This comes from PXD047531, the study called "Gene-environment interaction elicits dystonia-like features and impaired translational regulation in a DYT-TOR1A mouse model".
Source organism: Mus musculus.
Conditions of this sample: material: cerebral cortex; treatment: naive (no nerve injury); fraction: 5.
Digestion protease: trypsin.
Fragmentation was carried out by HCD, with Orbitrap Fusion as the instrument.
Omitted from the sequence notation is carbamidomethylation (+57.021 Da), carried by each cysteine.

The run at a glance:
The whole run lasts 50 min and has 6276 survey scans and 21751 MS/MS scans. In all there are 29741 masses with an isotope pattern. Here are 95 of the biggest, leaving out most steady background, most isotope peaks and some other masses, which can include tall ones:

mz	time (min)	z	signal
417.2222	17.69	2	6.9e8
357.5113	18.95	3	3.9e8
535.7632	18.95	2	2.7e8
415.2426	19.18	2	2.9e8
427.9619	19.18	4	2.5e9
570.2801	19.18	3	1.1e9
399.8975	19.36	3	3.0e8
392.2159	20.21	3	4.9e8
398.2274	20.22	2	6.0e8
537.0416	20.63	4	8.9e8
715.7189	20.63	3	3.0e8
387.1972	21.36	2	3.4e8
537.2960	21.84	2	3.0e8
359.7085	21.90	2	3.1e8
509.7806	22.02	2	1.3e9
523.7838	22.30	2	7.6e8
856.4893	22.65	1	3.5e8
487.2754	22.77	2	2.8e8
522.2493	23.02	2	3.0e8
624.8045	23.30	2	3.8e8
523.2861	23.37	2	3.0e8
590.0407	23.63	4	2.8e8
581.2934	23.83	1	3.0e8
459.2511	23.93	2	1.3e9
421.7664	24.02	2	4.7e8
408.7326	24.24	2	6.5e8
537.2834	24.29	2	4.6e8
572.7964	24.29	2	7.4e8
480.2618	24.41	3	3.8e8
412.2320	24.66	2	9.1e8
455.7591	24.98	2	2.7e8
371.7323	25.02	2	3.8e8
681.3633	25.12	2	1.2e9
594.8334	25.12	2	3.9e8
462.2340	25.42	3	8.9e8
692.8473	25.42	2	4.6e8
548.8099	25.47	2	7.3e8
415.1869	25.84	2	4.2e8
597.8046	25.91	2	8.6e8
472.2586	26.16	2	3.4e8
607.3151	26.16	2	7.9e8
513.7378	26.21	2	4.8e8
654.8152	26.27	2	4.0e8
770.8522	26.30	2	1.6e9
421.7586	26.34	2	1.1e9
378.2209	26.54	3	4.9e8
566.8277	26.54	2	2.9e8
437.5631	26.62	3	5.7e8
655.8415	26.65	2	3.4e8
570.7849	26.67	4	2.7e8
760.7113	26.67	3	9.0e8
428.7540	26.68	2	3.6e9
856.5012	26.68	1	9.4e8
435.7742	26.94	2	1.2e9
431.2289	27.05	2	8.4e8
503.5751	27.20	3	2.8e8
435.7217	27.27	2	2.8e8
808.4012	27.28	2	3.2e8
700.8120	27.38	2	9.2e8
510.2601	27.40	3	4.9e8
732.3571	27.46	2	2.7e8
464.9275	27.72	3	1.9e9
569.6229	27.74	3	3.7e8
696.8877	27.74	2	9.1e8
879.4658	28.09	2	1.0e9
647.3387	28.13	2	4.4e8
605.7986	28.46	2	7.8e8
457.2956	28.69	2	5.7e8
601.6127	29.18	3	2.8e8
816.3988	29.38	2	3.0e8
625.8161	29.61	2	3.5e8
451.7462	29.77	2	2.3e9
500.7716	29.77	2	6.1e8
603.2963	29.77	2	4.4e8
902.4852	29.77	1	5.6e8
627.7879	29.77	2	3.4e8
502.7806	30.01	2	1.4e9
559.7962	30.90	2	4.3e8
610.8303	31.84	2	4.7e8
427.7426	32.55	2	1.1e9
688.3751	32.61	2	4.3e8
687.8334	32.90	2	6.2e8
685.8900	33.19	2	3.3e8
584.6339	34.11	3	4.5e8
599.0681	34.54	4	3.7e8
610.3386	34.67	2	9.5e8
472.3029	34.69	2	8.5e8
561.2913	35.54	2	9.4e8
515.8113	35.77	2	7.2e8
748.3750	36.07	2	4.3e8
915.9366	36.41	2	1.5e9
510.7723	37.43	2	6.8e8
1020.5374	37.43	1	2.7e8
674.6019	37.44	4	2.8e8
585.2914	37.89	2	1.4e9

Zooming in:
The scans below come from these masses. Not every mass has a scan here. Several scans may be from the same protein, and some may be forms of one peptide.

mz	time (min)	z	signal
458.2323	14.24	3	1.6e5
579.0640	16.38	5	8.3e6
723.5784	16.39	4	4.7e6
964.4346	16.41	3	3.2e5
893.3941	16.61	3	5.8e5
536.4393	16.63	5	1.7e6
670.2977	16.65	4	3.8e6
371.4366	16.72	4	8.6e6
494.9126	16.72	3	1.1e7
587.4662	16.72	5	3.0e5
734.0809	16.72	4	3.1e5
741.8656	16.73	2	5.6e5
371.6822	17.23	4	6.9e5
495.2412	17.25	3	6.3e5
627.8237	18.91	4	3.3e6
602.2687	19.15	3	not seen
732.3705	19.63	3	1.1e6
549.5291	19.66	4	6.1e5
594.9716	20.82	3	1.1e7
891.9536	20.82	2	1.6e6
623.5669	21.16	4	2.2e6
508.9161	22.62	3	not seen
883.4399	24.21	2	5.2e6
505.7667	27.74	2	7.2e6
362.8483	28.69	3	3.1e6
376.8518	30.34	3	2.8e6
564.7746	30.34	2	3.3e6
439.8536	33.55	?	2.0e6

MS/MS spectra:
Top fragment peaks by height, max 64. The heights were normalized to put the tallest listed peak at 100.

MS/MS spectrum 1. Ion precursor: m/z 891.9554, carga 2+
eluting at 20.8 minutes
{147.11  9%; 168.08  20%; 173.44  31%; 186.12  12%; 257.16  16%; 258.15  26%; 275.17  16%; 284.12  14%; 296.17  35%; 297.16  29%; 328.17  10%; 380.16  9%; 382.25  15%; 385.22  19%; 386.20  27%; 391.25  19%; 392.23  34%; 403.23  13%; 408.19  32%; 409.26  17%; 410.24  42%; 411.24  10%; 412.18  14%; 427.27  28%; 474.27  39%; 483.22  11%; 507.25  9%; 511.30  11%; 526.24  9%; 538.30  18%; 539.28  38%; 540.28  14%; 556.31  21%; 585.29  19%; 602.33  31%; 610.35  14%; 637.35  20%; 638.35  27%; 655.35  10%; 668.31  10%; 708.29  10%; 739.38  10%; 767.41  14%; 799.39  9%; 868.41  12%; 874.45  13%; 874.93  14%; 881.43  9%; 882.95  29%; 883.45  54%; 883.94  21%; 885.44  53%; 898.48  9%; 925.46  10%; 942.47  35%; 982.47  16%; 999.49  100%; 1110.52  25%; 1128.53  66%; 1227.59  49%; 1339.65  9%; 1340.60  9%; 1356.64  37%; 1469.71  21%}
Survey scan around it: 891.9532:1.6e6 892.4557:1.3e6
Explained peaks: [(147.11, "y1+"), (275.17, "y2+"), (403.23, "y3+"), (474.27, "y4+"), (602.33, "y5+"), (885.44, "y8+"), (942.47, "y9+"), (999.49, "y10+"), (1128.53, "y11+"), (1227.59, "y12+"), (1356.64, "y13+"), (1469.71, "y14+"), (427.27, "b4+"), (556.31, "b5+"), (898.48, "b9+"), (258.15, "y2-NH3+"), (385.22, "y3-H2O+"), (386.20, "y3-NH3+"), (585.29, "y5-NH3+"), (868.41, "y8-NH3+"), (982.47, "y10-NH3+"), (1110.52, "y11-H2O+"), (168.08, "b2-H2O+"), (296.17, "b3-H2O+"), (297.16, "b3-NH3+"), (409.26, "b4-H2O+"), (410.24, "b4-NH3+"), (538.30, "b5-H2O+"), (539.28, "b5-NH3+"), (638.35, "b6-NH3+"), (767.41, "b7-NH3+"), (881.43, "b9-NH3+"), (882.95, "p-H2O++"), (883.45, "p-NH3++"), (186.12, "int. GK"), (284.12, "int. PGE"), (328.17, "int. QAQ"), (412.18, "int. PGEQ")]
Putative peptide: QGKLEVEGGPGEQAQQK
Est. probability: 99%

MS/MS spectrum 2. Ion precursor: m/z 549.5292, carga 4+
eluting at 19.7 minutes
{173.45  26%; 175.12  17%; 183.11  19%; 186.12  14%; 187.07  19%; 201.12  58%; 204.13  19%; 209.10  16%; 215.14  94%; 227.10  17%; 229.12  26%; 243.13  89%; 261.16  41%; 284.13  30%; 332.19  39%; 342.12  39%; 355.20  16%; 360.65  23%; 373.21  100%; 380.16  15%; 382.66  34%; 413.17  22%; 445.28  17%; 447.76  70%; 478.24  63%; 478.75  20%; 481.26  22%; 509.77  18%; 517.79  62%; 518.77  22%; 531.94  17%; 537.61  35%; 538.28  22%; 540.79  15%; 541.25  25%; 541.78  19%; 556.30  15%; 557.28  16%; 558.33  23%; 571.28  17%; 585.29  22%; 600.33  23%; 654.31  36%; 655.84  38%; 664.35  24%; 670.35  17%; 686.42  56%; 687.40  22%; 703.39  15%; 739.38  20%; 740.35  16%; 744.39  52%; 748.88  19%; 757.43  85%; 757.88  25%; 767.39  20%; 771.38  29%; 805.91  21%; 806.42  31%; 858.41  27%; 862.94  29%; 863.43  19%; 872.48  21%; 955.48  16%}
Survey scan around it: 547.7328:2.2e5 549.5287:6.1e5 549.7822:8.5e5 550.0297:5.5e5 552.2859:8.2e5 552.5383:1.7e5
Explained peaks: [(373.21, "y3+"), (558.33, "y5+"), (744.39, "y7+"), (872.48, "y8+"), (600.33, "y11++"), (664.35, "y12++"), (805.91, "y15++"), (537.61, "y15+++"), (862.94, "y17++"), (243.13, "b2+"), (585.29, "b6+"), (355.20, "y3-H2O+"), (670.35, "y6-NH3+"), (556.30, "y10-NH3++"), (655.84, "y12-NH3++"), (748.88, "y14-NH3++"), (215.14, "a2+"), (284.13, "int. PGE"), (806.42, "y15++ isotope")]
Putative peptide: LEVEGGPGEQAQQKGEGKPEK
Est. probability: 90%
Likely also present: M(+15.99)GHAGAIIAGGK, charge 2, m/z 549.79; its peaks: y2+ 204.13, y3+ 261.16, y4+ 332.19, b3+ 342.12, y5+ 445.28, y8+ 686.42, b8+ 767.39

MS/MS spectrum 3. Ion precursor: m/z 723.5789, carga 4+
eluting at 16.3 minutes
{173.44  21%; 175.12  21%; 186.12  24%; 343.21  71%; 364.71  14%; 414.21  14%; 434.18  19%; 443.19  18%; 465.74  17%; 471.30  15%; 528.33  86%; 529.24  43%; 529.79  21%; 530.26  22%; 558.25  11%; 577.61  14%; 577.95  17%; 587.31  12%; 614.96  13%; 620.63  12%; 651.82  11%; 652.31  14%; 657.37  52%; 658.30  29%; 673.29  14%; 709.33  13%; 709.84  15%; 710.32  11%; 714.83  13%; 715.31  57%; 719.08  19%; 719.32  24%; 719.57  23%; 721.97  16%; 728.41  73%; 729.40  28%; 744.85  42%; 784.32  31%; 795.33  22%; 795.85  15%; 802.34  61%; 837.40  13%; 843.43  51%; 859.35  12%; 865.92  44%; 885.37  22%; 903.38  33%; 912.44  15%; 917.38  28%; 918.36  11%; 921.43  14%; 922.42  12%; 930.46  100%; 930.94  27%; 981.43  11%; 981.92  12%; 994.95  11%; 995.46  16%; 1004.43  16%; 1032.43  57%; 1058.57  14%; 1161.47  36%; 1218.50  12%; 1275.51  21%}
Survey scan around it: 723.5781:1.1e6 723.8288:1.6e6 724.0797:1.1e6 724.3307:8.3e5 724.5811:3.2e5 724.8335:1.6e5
Explained peaks: [(175.12, "y1+"), (343.21, "y3+"), (471.30, "y4+"), (528.33, "y5+"), (657.37, "y6+"), (728.41, "y7+"), (364.71, "y7++"), (843.43, "y8+"), (930.46, "y9+"), (465.74, "y9++"), (1058.57, "y10+"), (529.79, "y10++"), (587.31, "y11++"), (651.82, "y12++"), (709.33, "y13++"), (744.85, "y14++"), (837.40, "y16++"), (865.92, "y17++"), (577.61, "y17+++"), (620.63, "y18+++"), (994.95, "y19++"), (414.21, "b4+"), (529.24, "b5+"), (715.31, "b7+"), (802.34, "b8+"), (903.38, "b9+"), (1032.43, "b10+"), (1161.47, "b11+"), (1218.50, "b12+"), (1275.51, "b13+"), (795.33, "b16++"), (917.38, "b18++"), (981.43, "b19++"), (721.97, "b21+++"), (912.44, "y9-H2O+"), (921.43, "y18-H2O++"), (784.32, "b8-H2O+"), (885.37, "b9-H2O+"), (443.19, "b9-H2O++"), (1004.43, "a10+"), (719.08, "p-H2O++++"), (719.32, "p-NH3++++"), (186.12, "int. GK"), (577.95, "y17+++ isotope"), (709.84, "y13++ isotope"), (719.57, "p-NH3++++ isotope")]
Putative peptide: GRAEDEGSTEEGGKADEDKSDAEGKPAR
Est. probability: 99%

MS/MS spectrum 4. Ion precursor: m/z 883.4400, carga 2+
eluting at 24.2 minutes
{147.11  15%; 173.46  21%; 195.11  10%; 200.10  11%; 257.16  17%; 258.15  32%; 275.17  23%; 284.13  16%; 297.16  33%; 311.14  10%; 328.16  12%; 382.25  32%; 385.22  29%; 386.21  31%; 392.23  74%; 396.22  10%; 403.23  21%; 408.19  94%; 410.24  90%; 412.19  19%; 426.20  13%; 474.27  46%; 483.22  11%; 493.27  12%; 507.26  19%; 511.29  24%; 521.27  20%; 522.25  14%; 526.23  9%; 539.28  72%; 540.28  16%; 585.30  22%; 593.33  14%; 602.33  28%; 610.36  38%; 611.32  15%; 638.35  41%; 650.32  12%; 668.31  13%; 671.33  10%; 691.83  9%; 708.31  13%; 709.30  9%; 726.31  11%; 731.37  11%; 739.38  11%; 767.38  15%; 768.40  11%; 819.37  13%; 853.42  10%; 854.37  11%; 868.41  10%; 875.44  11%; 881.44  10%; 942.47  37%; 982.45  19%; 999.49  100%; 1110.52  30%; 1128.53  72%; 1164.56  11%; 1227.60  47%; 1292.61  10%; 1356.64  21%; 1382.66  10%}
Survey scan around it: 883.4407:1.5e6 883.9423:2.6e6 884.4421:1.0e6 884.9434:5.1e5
Against scan 1, this peptide measures about 17.03 Da lighter. Shared peaks include scan 1's y3+, y4+, y5+, y9+, y10+, y11+, y12+ and y13+. Shifted by that mass: scan 1's b4+ to 410.24, b5+ to 539.28, b9+ to 881.44.
Explained peaks: [(147.11, "y1+"), (275.17, "y2+"), (403.23, "y3+"), (474.27, "y4+"), (602.33, "y5+"), (731.37, "y6+"), (942.47, "y9+"), (999.49, "y10+"), (1128.53, "y11+"), (1227.60, "y12+"), (1356.64, "y13+"), (297.16, "b3+"), (410.24, "b4+"), (539.28, "b5+"), (638.35, "b6+"), (881.44, "b9+"), (1164.56, "b12+"), (1292.61, "b13+"), (257.16, "y2-H2O+"), (258.15, "y2-NH3+"), (386.21, "y3-NH3+"), (585.30, "y5-NH3+"), (868.41, "y8-NH3+"), (982.45, "y10-NH3+"), (1110.52, "y11-H2O+"), (392.23, "b4-H2O+"), (521.27, "b5-H2O+"), (382.25, "a4+"), (511.29, "a5+"), (610.36, "a6+"), (200.10, "int. QA"), (284.13, "int. PGE"), (328.16, "int. QAQ"), (412.19, "int. PGEQ"), (483.22, "int. PGEQA")]
Putative peptide: (-17.03)-QGKLEVEGGPGEQAQQK
Est. probability: 99%

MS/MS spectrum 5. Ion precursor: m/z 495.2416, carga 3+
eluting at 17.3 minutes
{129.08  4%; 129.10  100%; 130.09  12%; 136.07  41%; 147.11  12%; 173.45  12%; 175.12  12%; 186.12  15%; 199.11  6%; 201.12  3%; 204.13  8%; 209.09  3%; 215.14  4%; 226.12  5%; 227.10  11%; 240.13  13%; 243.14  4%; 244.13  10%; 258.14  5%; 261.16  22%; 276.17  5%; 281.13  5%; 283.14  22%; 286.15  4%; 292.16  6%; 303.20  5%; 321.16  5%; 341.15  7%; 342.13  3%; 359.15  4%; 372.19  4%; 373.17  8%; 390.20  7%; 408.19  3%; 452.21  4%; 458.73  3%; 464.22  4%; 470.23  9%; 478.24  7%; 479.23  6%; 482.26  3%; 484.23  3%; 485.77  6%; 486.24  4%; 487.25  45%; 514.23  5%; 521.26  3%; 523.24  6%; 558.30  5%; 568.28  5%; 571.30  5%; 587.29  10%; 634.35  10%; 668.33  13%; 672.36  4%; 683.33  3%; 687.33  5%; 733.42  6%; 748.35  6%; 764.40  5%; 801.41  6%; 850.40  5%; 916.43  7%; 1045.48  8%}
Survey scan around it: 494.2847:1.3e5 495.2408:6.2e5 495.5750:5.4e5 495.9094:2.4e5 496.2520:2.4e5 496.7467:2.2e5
Explained peaks: [(147.11, "y1+"), (261.16, "y2+"), (390.20, "y3+"), (487.25, "y4+"), (244.13, "y4++"), (672.36, "y6+"), (801.41, "y7+"), (916.43, "y8+"), (458.73, "y8++"), (1045.48, "y9+"), (523.24, "y9++"), (587.29, "y10++"), (568.28, "b4+"), (129.10, "y1-H2O+"), (130.09, "y1-NH3+"), (243.14, "y2-H2O+"), (372.19, "y3-H2O+"), (373.17, "y3-NH3+"), (470.23, "y4-NH3+"), (514.23, "y9-H2O++"), (283.14, "a2+"), (186.12, "int. GK"), (199.11, "int. PE-CO"), (209.09, "int. PE-H2O"), (227.10, "int. PE"), (240.13, "int. KE-H2O"), (258.14, "int. KE"), (292.16, "int. YK"), (136.07, "immonium Y")]
Putative peptide: FYKEN(+0.98)EGKPENK
Est. probability: 99%

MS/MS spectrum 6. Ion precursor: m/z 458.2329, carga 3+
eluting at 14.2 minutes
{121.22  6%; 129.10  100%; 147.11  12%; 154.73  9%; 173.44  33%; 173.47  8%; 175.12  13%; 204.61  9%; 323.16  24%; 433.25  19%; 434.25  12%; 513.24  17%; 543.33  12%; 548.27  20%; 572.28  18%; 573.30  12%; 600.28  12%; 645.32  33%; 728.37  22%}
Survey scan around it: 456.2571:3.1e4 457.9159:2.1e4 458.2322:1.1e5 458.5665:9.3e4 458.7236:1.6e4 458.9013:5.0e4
Explained peaks: [(147.11, "y1+"), (433.25, "y4+"), (548.27, "y5+"), (645.32, "y6+"), (323.16, "y6++"), (513.24, "b4+"), (600.28, "b5+"), (728.37, "b6+"), (129.10, "y1-H2O+"), (572.28, "a5+")]
Putative peptide: (+42.01)-RQGESKPDSQAK
Est. probability: 80%

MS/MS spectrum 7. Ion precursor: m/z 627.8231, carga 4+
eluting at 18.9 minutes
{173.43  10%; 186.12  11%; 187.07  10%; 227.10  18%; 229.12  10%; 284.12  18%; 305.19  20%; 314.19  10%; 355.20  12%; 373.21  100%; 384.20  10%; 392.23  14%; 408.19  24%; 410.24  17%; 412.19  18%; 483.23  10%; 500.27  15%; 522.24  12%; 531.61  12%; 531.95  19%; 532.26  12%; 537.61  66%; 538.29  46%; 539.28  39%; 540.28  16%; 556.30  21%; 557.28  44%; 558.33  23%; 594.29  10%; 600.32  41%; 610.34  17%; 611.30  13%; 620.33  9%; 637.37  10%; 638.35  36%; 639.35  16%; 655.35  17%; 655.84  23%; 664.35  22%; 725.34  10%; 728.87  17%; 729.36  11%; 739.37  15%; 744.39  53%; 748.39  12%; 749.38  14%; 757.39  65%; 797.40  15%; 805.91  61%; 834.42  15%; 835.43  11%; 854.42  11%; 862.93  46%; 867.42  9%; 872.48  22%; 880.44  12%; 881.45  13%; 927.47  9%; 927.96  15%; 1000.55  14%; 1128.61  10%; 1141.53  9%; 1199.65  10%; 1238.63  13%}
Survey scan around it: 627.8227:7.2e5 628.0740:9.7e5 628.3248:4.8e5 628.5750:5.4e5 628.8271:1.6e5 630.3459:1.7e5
Against scan 2, the neutral mass is about 313.18 Da heavier. The peaks in common include scan 2's y5+, y7+, y8+, y11++, y12++, y15++, y15+++ and y17++. Shifted by that mass: scan 2's b2+ to 556.30 (b5+ here).
Explained peaks: [(373.21, "y3+"), (558.33, "y5+"), (744.39, "y7+"), (872.48, "y8+"), (1000.55, "y9+"), (1128.61, "y10+"), (1199.65, "y11+"), (600.32, "y11++"), (664.35, "y12++"), (728.87, "y13++"), (757.39, "y14++"), (805.91, "y15++"), (537.61, "y15+++"), (834.42, "y16++"), (862.93, "y17++"), (927.47, "y18++"), (556.30, "b5+"), (355.20, "y3-H2O+"), (655.35, "y12-H2O++"), (655.84, "y12-NH3++"), (748.39, "y14-H2O++"), (797.40, "y15-NH3++"), (854.42, "y17-NH3++"), (410.24, "b4-NH3+"), (539.28, "b5-NH3+"), (637.37, "b6-H2O+"), (638.35, "b6-NH3+"), (384.20, "b7-NH3++"), (880.44, "b9-H2O+"), (881.45, "b9-NH3+"), (187.07, "int. EG"), (227.10, "int. PE"), (229.12, "int. EV"), (284.12, "int. PGE")]
Putative peptide: QGKLEVEGGPGEQAQQKGEGKPEK
Est. probability: 99%

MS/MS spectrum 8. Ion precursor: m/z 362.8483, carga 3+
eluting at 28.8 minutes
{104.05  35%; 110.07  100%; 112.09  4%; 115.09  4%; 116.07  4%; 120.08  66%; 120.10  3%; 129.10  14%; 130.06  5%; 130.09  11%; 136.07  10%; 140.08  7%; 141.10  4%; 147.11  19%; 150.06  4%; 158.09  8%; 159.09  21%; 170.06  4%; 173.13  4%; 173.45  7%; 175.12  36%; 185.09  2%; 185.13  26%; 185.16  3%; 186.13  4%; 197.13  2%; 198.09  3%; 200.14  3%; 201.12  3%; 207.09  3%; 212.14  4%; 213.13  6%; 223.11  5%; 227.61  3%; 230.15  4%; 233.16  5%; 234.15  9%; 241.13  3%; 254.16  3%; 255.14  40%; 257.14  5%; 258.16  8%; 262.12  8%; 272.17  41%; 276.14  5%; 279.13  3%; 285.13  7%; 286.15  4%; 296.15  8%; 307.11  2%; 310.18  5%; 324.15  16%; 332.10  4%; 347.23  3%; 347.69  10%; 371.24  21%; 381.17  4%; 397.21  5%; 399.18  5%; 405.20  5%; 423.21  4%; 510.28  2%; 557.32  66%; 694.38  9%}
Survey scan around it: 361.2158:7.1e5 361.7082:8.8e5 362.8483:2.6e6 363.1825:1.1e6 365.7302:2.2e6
Explained peaks: [(175.12, "y1+"), (272.17, "y2+"), (371.24, "y3+"), (557.32, "y4+"), (694.38, "y5+"), (347.69, "y5++"), (158.09, "y1-NH3+"), (254.16, "y2-H2O+"), (255.14, "y2-NH3+"), (399.18, "b7-H2O++"), (262.12, "int. GGF"), (285.13, "int. FH"), (296.15, "int. HW-CO"), (324.15, "int. HW"), (423.21, "int. HWV"), (104.05, "immonium M"), (110.07, "immonium H"), (112.09, "immonium R-NH3"), (120.08, "immonium F"), (159.09, "immonium W")]
Putative peptide: MGGFHWVPR
Est. probability: 98%

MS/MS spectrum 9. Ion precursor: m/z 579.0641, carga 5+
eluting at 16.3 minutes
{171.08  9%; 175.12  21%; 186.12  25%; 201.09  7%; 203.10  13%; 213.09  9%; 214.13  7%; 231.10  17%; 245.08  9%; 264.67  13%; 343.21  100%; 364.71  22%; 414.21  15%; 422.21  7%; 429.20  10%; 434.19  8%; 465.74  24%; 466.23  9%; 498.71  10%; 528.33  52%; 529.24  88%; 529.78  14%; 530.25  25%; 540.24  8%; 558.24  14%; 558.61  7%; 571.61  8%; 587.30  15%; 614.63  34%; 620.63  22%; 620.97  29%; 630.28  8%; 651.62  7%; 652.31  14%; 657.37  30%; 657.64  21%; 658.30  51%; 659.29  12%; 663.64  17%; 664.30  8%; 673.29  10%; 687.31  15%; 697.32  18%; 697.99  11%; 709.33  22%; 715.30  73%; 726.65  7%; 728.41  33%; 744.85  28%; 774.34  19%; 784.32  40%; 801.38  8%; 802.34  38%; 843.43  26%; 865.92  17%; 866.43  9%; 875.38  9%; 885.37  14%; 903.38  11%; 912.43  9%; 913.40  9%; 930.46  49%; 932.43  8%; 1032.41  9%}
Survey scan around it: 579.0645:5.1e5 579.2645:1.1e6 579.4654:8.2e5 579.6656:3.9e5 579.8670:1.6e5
Same neutral mass as scan 3, at another charge and at about the same time. The peaks in common include that scan's y9+, y9++, y10++, y11++, y13++, y14++, y17++ and y18+++.
Explained peaks: [(175.12, "y1+"), (343.21, "y3+"), (528.33, "y5+"), (264.67, "y5++"), (657.37, "y6+"), (728.41, "y7+"), (364.71, "y7++"), (843.43, "y8+"), (422.21, "y8++"), (930.46, "y9+"), (465.74, "y9++"), (529.78, "y10++"), (587.30, "y11++"), (709.33, "y13++"), (744.85, "y14++"), (558.61, "y16+++"), (865.92, "y17++"), (620.63, "y18+++"), (663.64, "y19+++"), (697.32, "y20+++"), (214.13, "b2+"), (414.21, "b4+"), (529.24, "b5+"), (715.30, "b7+"), (802.34, "b8+"), (903.38, "b9+"), (1032.41, "b10+"), (784.32, "b8-H2O+"), (885.37, "b9-H2O+"), (687.31, "a7+"), (774.34, "a8+"), (875.38, "a9+"), (186.12, "int. GK"), (201.09, "int. AE"), (203.10, "int. TE-CO"), (213.09, "int. TE-H2O"), (231.10, "int. TE"), (245.08, "int. ED"), (620.97, "y18+++ isotope")]
Putative peptide: GRAEDEGSTEEGGKADEDKSDAEGKPAR
Est. probability: 99%

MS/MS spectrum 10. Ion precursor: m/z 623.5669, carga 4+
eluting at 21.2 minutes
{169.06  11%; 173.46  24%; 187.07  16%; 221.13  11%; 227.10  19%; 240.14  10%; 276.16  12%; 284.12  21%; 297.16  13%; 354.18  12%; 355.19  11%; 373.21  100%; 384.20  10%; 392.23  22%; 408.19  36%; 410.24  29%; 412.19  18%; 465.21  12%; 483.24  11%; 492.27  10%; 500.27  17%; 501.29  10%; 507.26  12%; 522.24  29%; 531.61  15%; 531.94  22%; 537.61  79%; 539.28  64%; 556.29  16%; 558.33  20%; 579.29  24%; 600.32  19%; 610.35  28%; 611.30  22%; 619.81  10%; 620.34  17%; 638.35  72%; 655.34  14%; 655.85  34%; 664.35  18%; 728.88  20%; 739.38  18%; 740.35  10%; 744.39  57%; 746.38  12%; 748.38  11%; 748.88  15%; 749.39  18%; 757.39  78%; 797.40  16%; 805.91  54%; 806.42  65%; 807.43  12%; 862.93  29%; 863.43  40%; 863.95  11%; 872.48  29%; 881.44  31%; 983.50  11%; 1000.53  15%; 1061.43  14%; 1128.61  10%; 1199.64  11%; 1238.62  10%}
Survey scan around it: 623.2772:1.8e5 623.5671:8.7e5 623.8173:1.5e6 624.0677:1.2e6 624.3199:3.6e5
Relative to scan 7, the neutral mass is about 17.02 Da lighter. Recurring here: scan 7's y11+, y11++, y12++, y13++, y14++, y15++, y15+++ and y17++. Shifted by that mass: scan 7's b5+ to 539.28.
Explained peaks: [(276.16, "y2+"), (373.21, "y3+"), (558.33, "y5+"), (744.39, "y7+"), (872.48, "y8+"), (1128.61, "y10+"), (1199.64, "y11+"), (600.32, "y11++"), (664.35, "y12++"), (728.88, "y13++"), (757.39, "y14++"), (805.91, "y15++"), (537.61, "y15+++"), (862.93, "y17++"), (169.06, "b2+"), (297.16, "b3+"), (410.24, "b4+"), (539.28, "b5+"), (638.35, "b6+"), (384.20, "b7++"), (881.44, "b9+"), (739.38, "b22+++"), (492.27, "y9-NH3++"), (556.29, "y10-NH3++"), (655.34, "y12-H2O++"), (655.85, "y12-NH3++"), (748.38, "y14-H2O++"), (797.40, "y15-NH3++"), (392.23, "b4-H2O+"), (620.34, "b6-H2O+"), (749.39, "b7-H2O+"), (863.43, "b9-H2O+"), (187.07, "int. EG"), (227.10, "int. PE"), (284.12, "int. PGE"), (748.88, "y14-H2O++ isotope"), (806.42, "y15++ isotope")]
Putative peptide: (-17.03)-QGKLEVEGGPGEQAQQKGEGKPEK
Est. probability: 99%

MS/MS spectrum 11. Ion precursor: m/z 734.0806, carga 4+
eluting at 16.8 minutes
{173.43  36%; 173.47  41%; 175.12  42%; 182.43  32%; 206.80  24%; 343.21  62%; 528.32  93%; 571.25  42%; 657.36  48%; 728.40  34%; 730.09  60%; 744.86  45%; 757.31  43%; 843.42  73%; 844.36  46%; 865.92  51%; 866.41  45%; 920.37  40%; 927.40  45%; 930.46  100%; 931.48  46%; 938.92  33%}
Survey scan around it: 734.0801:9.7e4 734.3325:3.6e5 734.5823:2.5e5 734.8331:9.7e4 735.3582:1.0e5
Against scan 3, this peptide measures about 42.01 Da heavier. Recurring here: that scan's y3+, y5+, y6+, y7+, y8+, y9+, y14++ and y17++. Shifted by that mass: that scan's b5+ to 571.25, b7+ to 757.31.
Explained peaks: [(175.12, "y1+"), (343.21, "y3+"), (528.32, "y5+"), (657.36, "y6+"), (728.40, "y7+"), (843.42, "y8+"), (930.46, "y9+"), (744.86, "y14++"), (865.92, "y17++"), (571.25, "b5+"), (757.31, "b7+")]
Putative peptide: (+42.01)-GRAEDEGSTEEGGKADEDKSDAEGKPAR
Est. probability: 90%

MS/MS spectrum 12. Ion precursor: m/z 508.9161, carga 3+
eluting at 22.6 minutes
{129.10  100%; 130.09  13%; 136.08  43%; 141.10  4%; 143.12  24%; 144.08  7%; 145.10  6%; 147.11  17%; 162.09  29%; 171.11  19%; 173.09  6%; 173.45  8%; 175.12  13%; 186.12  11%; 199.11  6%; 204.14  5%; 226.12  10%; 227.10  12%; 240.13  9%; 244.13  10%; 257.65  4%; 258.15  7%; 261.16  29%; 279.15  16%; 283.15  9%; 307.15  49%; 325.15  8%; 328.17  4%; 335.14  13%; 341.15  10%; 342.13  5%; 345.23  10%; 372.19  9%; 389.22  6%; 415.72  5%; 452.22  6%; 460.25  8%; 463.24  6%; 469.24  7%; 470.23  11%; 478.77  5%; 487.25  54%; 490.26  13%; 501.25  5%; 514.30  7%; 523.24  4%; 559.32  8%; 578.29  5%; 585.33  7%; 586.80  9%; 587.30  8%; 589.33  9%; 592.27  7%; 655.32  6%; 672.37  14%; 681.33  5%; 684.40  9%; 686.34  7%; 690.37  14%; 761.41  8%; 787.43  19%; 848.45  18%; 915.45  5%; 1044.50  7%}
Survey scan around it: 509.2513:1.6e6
Relative to scan 5, this peptide measures about 41.02 Da heavier. The peaks in common include that scan's y1+, y2+, y4+, y4++ and y6+.
Explained peaks: [(147.11, "y1+"), (261.16, "y2+"), (487.25, "y4+"), (244.13, "y4++"), (672.37, "y6+"), (915.45, "y8+"), (1044.50, "y9+"), (586.80, "y10++"), (129.10, "y1-H2O+"), (130.09, "y1-NH3+"), (372.19, "y3-H2O+"), (469.24, "y4-H2O+"), (470.23, "y4-NH3+"), (328.17, "y6-NH3++"), (578.29, "y10-NH3++"), (335.14, "b2-H2O+"), (463.24, "b3-H2O+"), (592.27, "b4-H2O+"), (162.09, "a1+"), (325.15, "a2+"), (341.15, "int. PEN"), (136.08, "immonium Y")]
Putative peptide: (+42.01)-FYKENEGKPENK
Est. probability: 85%
Also possible: FYK(+42.01)ENEGKPENK 10%
The fragments leave the site open.

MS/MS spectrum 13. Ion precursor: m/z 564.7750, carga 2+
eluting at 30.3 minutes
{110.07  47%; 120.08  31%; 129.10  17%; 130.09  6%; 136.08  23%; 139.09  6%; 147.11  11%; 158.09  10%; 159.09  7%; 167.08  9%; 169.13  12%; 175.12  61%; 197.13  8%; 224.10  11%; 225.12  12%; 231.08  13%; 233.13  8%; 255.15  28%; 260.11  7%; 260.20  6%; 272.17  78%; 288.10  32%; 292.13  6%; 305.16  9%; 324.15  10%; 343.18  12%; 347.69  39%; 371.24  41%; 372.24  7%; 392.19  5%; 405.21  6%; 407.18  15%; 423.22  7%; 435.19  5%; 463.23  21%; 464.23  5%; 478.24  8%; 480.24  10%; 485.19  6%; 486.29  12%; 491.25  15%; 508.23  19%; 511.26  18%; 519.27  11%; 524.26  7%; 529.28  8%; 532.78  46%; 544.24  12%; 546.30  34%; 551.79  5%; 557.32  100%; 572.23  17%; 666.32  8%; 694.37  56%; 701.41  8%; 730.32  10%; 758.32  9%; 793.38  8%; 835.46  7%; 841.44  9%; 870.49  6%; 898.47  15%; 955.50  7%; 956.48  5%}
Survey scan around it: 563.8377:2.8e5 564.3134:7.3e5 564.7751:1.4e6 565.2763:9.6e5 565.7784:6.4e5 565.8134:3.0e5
Compared with scan 8, this peptide measures about 42.01 Da heavier. Shared peaks include scan 8's y1+, y2+, y3+, y4+, y5+ and y5++.
Explained peaks: [(175.12, "y1+"), (272.17, "y2+"), (371.24, "y3+"), (557.32, "y4+"), (694.37, "y5+"), (347.69, "y5++"), (841.44, "y6+"), (898.47, "y7+"), (955.50, "y8+"), (478.24, "y8++"), (231.08, "b2+"), (288.10, "b3+"), (572.23, "b5+"), (158.09, "y1-NH3+"), (255.15, "y2-NH3+"), (167.08, "b2-CH4SO+"), (224.10, "b3-CH4SO+"), (508.23, "b5-CH4SO+"), (793.38, "b7-CH4SO+"), (260.11, "a3+"), (532.78, "p-CH4SO++"), (169.13, "int. VP-CO"), (197.13, "int. VP"), (324.15, "int. HW"), (423.22, "int. HWV"), (110.07, "immonium H"), (120.08, "immonium F"), (159.09, "immonium W")]
Putative peptide: (+26.02)-M(+15.99)GGFHWVPR
Est. probability: 90%

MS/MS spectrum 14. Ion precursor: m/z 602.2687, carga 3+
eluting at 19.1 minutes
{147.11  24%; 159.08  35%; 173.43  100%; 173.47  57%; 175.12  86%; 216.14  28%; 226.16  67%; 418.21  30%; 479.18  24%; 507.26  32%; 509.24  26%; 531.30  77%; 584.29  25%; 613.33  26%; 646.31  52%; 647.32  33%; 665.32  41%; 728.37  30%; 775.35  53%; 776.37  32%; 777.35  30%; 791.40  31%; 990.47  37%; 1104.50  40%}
Explained peaks: [(175.12, "y1+"), (418.21, "y3+"), (531.30, "y4+"), (646.31, "y5+"), (775.35, "y6+"), (1104.50, "y9+"), (665.32, "y11++"), (159.08, "b2+"), (226.16, "int. PK")]
Putative peptide: GTDDSPKNSQEDLQDR
Est. probability: 99%

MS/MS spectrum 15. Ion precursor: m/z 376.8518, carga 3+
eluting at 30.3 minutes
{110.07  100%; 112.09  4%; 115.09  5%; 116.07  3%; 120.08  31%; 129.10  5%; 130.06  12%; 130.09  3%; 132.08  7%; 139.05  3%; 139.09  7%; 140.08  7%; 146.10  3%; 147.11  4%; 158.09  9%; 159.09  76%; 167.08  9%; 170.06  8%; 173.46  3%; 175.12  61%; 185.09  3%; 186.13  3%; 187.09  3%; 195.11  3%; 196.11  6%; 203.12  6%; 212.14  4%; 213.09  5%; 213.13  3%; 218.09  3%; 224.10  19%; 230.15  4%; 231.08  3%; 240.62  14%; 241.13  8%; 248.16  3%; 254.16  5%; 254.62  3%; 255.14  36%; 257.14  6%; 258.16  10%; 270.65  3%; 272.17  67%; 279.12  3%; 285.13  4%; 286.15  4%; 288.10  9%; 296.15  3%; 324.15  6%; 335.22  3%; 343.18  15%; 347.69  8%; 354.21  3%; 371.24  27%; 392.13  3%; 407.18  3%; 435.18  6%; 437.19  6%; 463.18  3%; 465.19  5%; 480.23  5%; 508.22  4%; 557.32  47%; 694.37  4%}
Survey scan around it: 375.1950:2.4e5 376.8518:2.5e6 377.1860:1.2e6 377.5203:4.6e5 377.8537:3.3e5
Against scan 8, the neutral mass is about 42.01 Da heavier. The peaks in common include scan 8's y1+, y2+, y3+, y4+, y5+ and y5++.
Explained peaks: [(175.12, "y1+"), (272.17, "y2+"), (371.24, "y3+"), (186.13, "y3++"), (557.32, "y4+"), (694.37, "y5+"), (347.69, "y5++"), (231.08, "b2+"), (288.10, "b3+"), (435.18, "b4+"), (158.09, "y1-NH3+"), (254.16, "y2-H2O+"), (255.14, "y2-NH3+"), (354.21, "y3-NH3+"), (270.65, "y4-NH3++"), (407.18, "a4+"), (257.14, "int. FH-CO"), (258.16, "int. WV-CO"), (285.13, "int. FH"), (286.15, "int. WV"), (296.15, "int. HW-CO"), (324.15, "int. HW"), (110.07, "immonium H"), (112.09, "immonium R-NH3"), (120.08, "immonium F"), (159.09, "immonium W")]
Putative peptide: (+42.01)-MGGFHWVPR
Est. probability: 90%

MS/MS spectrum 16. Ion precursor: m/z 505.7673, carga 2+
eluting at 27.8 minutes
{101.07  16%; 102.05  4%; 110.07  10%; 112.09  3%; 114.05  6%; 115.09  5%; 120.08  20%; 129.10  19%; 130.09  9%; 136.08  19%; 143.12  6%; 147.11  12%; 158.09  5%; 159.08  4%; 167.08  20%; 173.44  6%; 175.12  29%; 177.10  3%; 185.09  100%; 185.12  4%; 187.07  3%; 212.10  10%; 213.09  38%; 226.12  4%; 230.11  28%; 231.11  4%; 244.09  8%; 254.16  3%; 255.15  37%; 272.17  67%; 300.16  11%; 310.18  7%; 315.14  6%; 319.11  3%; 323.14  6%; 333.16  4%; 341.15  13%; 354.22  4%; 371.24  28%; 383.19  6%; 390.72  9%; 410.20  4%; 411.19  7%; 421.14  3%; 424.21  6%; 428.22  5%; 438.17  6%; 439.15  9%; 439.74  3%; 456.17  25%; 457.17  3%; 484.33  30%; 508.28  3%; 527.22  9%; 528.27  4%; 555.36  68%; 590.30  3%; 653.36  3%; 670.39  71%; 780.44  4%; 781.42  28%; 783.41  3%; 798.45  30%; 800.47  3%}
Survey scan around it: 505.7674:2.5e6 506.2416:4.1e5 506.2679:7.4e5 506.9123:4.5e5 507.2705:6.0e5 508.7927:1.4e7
Explained peaks: [(175.12, "y1+"), (272.17, "y2+"), (371.24, "y3+"), (484.33, "y4+"), (555.36, "y5+"), (670.39, "y6+"), (798.45, "y7+"), (213.09, "b2+"), (341.15, "b3+"), (456.17, "b4+"), (527.22, "b5+"), (158.09, "y1-NH3+"), (254.16, "y2-H2O+"), (255.15, "y2-NH3+"), (354.22, "y3-NH3+"), (653.36, "y6-NH3+"), (780.44, "y7-H2O+"), (781.42, "y7-NH3+"), (390.72, "y7-H2O++"), (323.14, "b3-H2O+"), (114.05, "a1+"), (185.09, "a2+"), (159.08, "int. DA-CO"), (187.07, "int. DA"), (244.09, "int. QD"), (300.16, "int. DAL"), (428.22, "int. QDAL"), (101.07, "immonium Q"), (112.09, "immonium R-NH3")]
Putative peptide: (+26.02)-DAQDALVPR
Est. probability: 90%

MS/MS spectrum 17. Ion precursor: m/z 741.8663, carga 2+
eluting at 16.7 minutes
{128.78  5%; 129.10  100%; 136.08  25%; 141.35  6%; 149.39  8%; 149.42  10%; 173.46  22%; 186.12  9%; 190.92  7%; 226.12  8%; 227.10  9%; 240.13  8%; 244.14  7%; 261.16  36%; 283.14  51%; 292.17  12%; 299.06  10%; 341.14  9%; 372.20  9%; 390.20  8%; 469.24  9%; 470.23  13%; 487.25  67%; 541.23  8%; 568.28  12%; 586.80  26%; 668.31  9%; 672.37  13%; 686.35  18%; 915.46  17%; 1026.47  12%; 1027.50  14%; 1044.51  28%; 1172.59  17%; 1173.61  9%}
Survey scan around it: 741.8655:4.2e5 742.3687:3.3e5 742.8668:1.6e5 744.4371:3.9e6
Relative to scan 5, the neutral mass is about 0.98 Da lighter. Shared peaks include scan 5's b4+, y2+, y3+, y4+ and y6+. Shifted by that mass, divided by the ion's charge: scan 5's y8+ to 915.46, y9+ to 1044.51, y10++ to 586.80.
Explained peaks: [(261.16, "y2+"), (390.20, "y3+"), (487.25, "y4+"), (672.37, "y6+"), (915.46, "y8+"), (1044.51, "y9+"), (1172.59, "y10+"), (586.80, "y10++"), (568.28, "b4+"), (129.10, "y1-H2O+"), (469.24, "y4-H2O+"), (470.23, "y4-NH3+"), (283.14, "a2+"), (186.12, "int. GK"), (227.10, "int. PE"), (292.17, "int. YK"), (136.08, "immonium Y")]
Putative peptide: FYKENEGKPENK
Est. probability: 99%

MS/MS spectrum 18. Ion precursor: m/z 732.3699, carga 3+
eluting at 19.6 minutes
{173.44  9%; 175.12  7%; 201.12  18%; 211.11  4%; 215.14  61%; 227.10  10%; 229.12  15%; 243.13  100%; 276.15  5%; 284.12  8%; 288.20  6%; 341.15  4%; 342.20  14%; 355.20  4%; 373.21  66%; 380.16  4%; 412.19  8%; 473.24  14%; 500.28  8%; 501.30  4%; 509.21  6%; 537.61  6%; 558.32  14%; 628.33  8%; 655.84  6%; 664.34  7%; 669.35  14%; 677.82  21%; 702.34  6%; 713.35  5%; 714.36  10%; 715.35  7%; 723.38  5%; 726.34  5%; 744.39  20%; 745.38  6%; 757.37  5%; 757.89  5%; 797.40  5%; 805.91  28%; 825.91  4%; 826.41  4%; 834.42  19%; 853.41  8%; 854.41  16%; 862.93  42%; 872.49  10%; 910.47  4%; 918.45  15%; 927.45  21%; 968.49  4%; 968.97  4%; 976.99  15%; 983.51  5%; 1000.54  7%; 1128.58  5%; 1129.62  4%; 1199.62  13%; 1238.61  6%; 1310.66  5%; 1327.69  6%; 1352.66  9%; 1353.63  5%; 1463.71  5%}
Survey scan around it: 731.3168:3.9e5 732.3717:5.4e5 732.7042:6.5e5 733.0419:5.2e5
Same neutral mass as scan 2, at another charge and at about the same time. Shared peaks include scan 2's b2+, y3+, y5+, y7+, y8+, y12++, y15++ and y17++.
Explained peaks: [(276.15, "y2+"), (373.21, "y3+"), (501.30, "y4+"), (558.32, "y5+"), (744.39, "y7+"), (872.49, "y8+"), (1000.54, "y9+"), (1128.58, "y10+"), (1199.62, "y11+"), (1327.69, "y12+"), (664.34, "y12++"), (805.91, "y15++"), (834.42, "y16++"), (862.93, "y17++"), (927.45, "y18++"), (976.99, "y19++"), (243.13, "b2+"), (342.20, "b3+"), (355.20, "y3-H2O+"), (669.35, "y6-H2O+"), (983.51, "y9-NH3+"), (1310.66, "y12-NH3+"), (655.84, "y12-NH3++"), (797.40, "y15-NH3++"), (825.91, "y16-NH3++"), (854.41, "y17-NH3++"), (918.45, "y18-H2O++"), (968.49, "y19-NH3++"), (215.14, "a2+"), (201.12, "int. EV-CO"), (211.11, "int. EV-H2O"), (227.10, "int. PE"), (229.12, "int. EV"), (284.12, "int. PGE")]
Putative peptide: LEVEGGPGEQAQQKGEGKPEK
Est. probability: 99%

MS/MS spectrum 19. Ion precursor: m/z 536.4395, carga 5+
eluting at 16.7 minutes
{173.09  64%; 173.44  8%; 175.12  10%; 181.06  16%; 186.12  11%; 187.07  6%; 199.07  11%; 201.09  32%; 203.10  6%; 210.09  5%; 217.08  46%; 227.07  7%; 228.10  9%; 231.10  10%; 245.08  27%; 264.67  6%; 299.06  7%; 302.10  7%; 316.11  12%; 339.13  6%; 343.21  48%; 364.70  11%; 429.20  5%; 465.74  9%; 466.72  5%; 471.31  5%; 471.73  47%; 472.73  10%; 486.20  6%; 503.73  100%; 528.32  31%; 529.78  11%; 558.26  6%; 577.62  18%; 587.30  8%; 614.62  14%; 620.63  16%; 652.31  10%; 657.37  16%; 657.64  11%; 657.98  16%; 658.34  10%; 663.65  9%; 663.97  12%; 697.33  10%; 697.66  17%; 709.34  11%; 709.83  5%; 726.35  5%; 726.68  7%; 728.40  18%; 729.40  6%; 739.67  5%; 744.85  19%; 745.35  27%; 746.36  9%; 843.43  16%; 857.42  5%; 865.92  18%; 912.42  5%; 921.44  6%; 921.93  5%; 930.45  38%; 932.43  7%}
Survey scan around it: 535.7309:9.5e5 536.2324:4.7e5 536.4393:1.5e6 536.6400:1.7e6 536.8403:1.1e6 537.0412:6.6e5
Against scan 9, this peptide measures about 213.12 Da lighter. Recurring here: scan 9's y10++, y11++, y13++, y14++, y17++, y18+++, y19+++ and y20+++. Moved by the same mass: that scan's b4+ to 201.09 (b2+ here), b5+ to 316.11 (b3+ here).
Explained peaks: [(175.12, "y1+"), (343.21, "y3+"), (471.31, "y4+"), (528.32, "y5+"), (264.67, "y5++"), (657.37, "y6+"), (728.40, "y7+"), (364.70, "y7++"), (843.43, "y8+"), (930.45, "y9+"), (465.74, "y9++"), (529.78, "y10++"), (587.30, "y11++"), (709.34, "y13++"), (744.85, "y14++"), (865.92, "y17++"), (577.62, "y17+++"), (620.63, "y18+++"), (663.65, "y19+++"), (697.33, "y20+++"), (745.35, "y22+++"), (201.09, "b2+"), (316.11, "b3+"), (921.44, "y18-H2O++"), (921.93, "y18-NH3++"), (173.09, "a2+"), (186.12, "int. GK"), (187.07, "int. EG"), (203.10, "int. TE-CO"), (217.08, "int. ED-CO"), (227.07, "int. ED-H2O"), (231.10, "int. TE"), (245.08, "int. ED"), (302.10, "int. DEG"), (663.97, "y19+++ isotope"), (697.66, "y20+++ isotope")]
Putative peptide: AEDEGSTEEGGKADEDKSDAEGKPAR
Est. probability: 99%

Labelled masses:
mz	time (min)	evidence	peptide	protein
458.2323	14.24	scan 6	(+42.01)-RQGESKPDSQAK (uncertain)	Tceal5 (or a close relative), if the peptide is right
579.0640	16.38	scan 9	GRAEDEGSTEEGGKADEDKSDAEGKPAR	Tceal5
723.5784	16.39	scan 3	GRAEDEGSTEEGGKADEDKSDAEGKPAR	Tceal5
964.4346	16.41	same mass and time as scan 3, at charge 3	GRAEDEGSTEEGGKADEDKSDAEGKPAR	Tceal5
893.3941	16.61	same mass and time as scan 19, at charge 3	AEDEGSTEEGGKADEDKSDAEGKPAR	Tceal5
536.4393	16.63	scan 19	AEDEGSTEEGGKADEDKSDAEGKPAR	Tceal5
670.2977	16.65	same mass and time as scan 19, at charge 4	AEDEGSTEEGGKADEDKSDAEGKPAR	Tceal5
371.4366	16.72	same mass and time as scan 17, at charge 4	FYKENEGKPENK	Tceal5
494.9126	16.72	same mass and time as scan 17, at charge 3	FYKENEGKPENK	Tceal5
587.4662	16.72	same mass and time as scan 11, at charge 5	(+42.01)-GRAEDEGSTEEGGKADEDKSDAEGKPAR	Tceal5
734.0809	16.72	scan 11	(+42.01)-GRAEDEGSTEEGGKADEDKSDAEGKPAR	Tceal5
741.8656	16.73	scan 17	FYKENEGKPENK	Tceal5
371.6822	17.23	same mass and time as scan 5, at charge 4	FYKEN(+0.98)EGKPENK	Tceal5
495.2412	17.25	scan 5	FYKEN(+0.98)EGKPENK	Tceal5
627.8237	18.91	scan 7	QGKLEVEGGPGEQAQQKGEGKPEK	Tceal5
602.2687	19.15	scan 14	GTDDSPKNSQEDLQDR	Tceal5 (or a close relative)
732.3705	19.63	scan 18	LEVEGGPGEQAQQKGEGKPEK	Tceal5
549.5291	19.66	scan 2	LEVEGGPGEQAQQKGEGKPEK	Tceal5
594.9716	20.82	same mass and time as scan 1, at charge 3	QGKLEVEGGPGEQAQQK	Tceal5
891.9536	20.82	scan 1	QGKLEVEGGPGEQAQQK	Tceal5
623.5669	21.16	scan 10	(-17.03)-QGKLEVEGGPGEQAQQKGEGKPEK	Tceal5
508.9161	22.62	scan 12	(+42.01)-FYKENEGKPENK (site uncertain)	Tceal5
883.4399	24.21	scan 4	(-17.03)-QGKLEVEGGPGEQAQQK	Tceal5
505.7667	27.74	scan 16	(+26.02)-DAQDALVPR	Tceal5 (or a close relative)
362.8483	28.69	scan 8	MGGFHWVPR	Tceal5 (or a close relative)
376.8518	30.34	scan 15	(+42.01)-MGGFHWVPR	Tceal5 (or a close relative)
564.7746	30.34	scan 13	(+26.02)-M(+15.99)GGFHWVPR	Tceal5 (or a close relative)
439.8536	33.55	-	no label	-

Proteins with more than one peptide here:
- Scans 1, 2, 3, 4, 5, 7, 8, 9, 10, 11, 12, 13, 14, 15, 16, 17, 18 and 19: 9 peptides of Transcription elongation factor A protein-like 5 (Tceal5, Q8CCT4). These scans cover residues 4-67, 116-131 and 158-175 of its 200 residues. 3 of the peptides could also come from a close relative. Scan 6 may belong here too.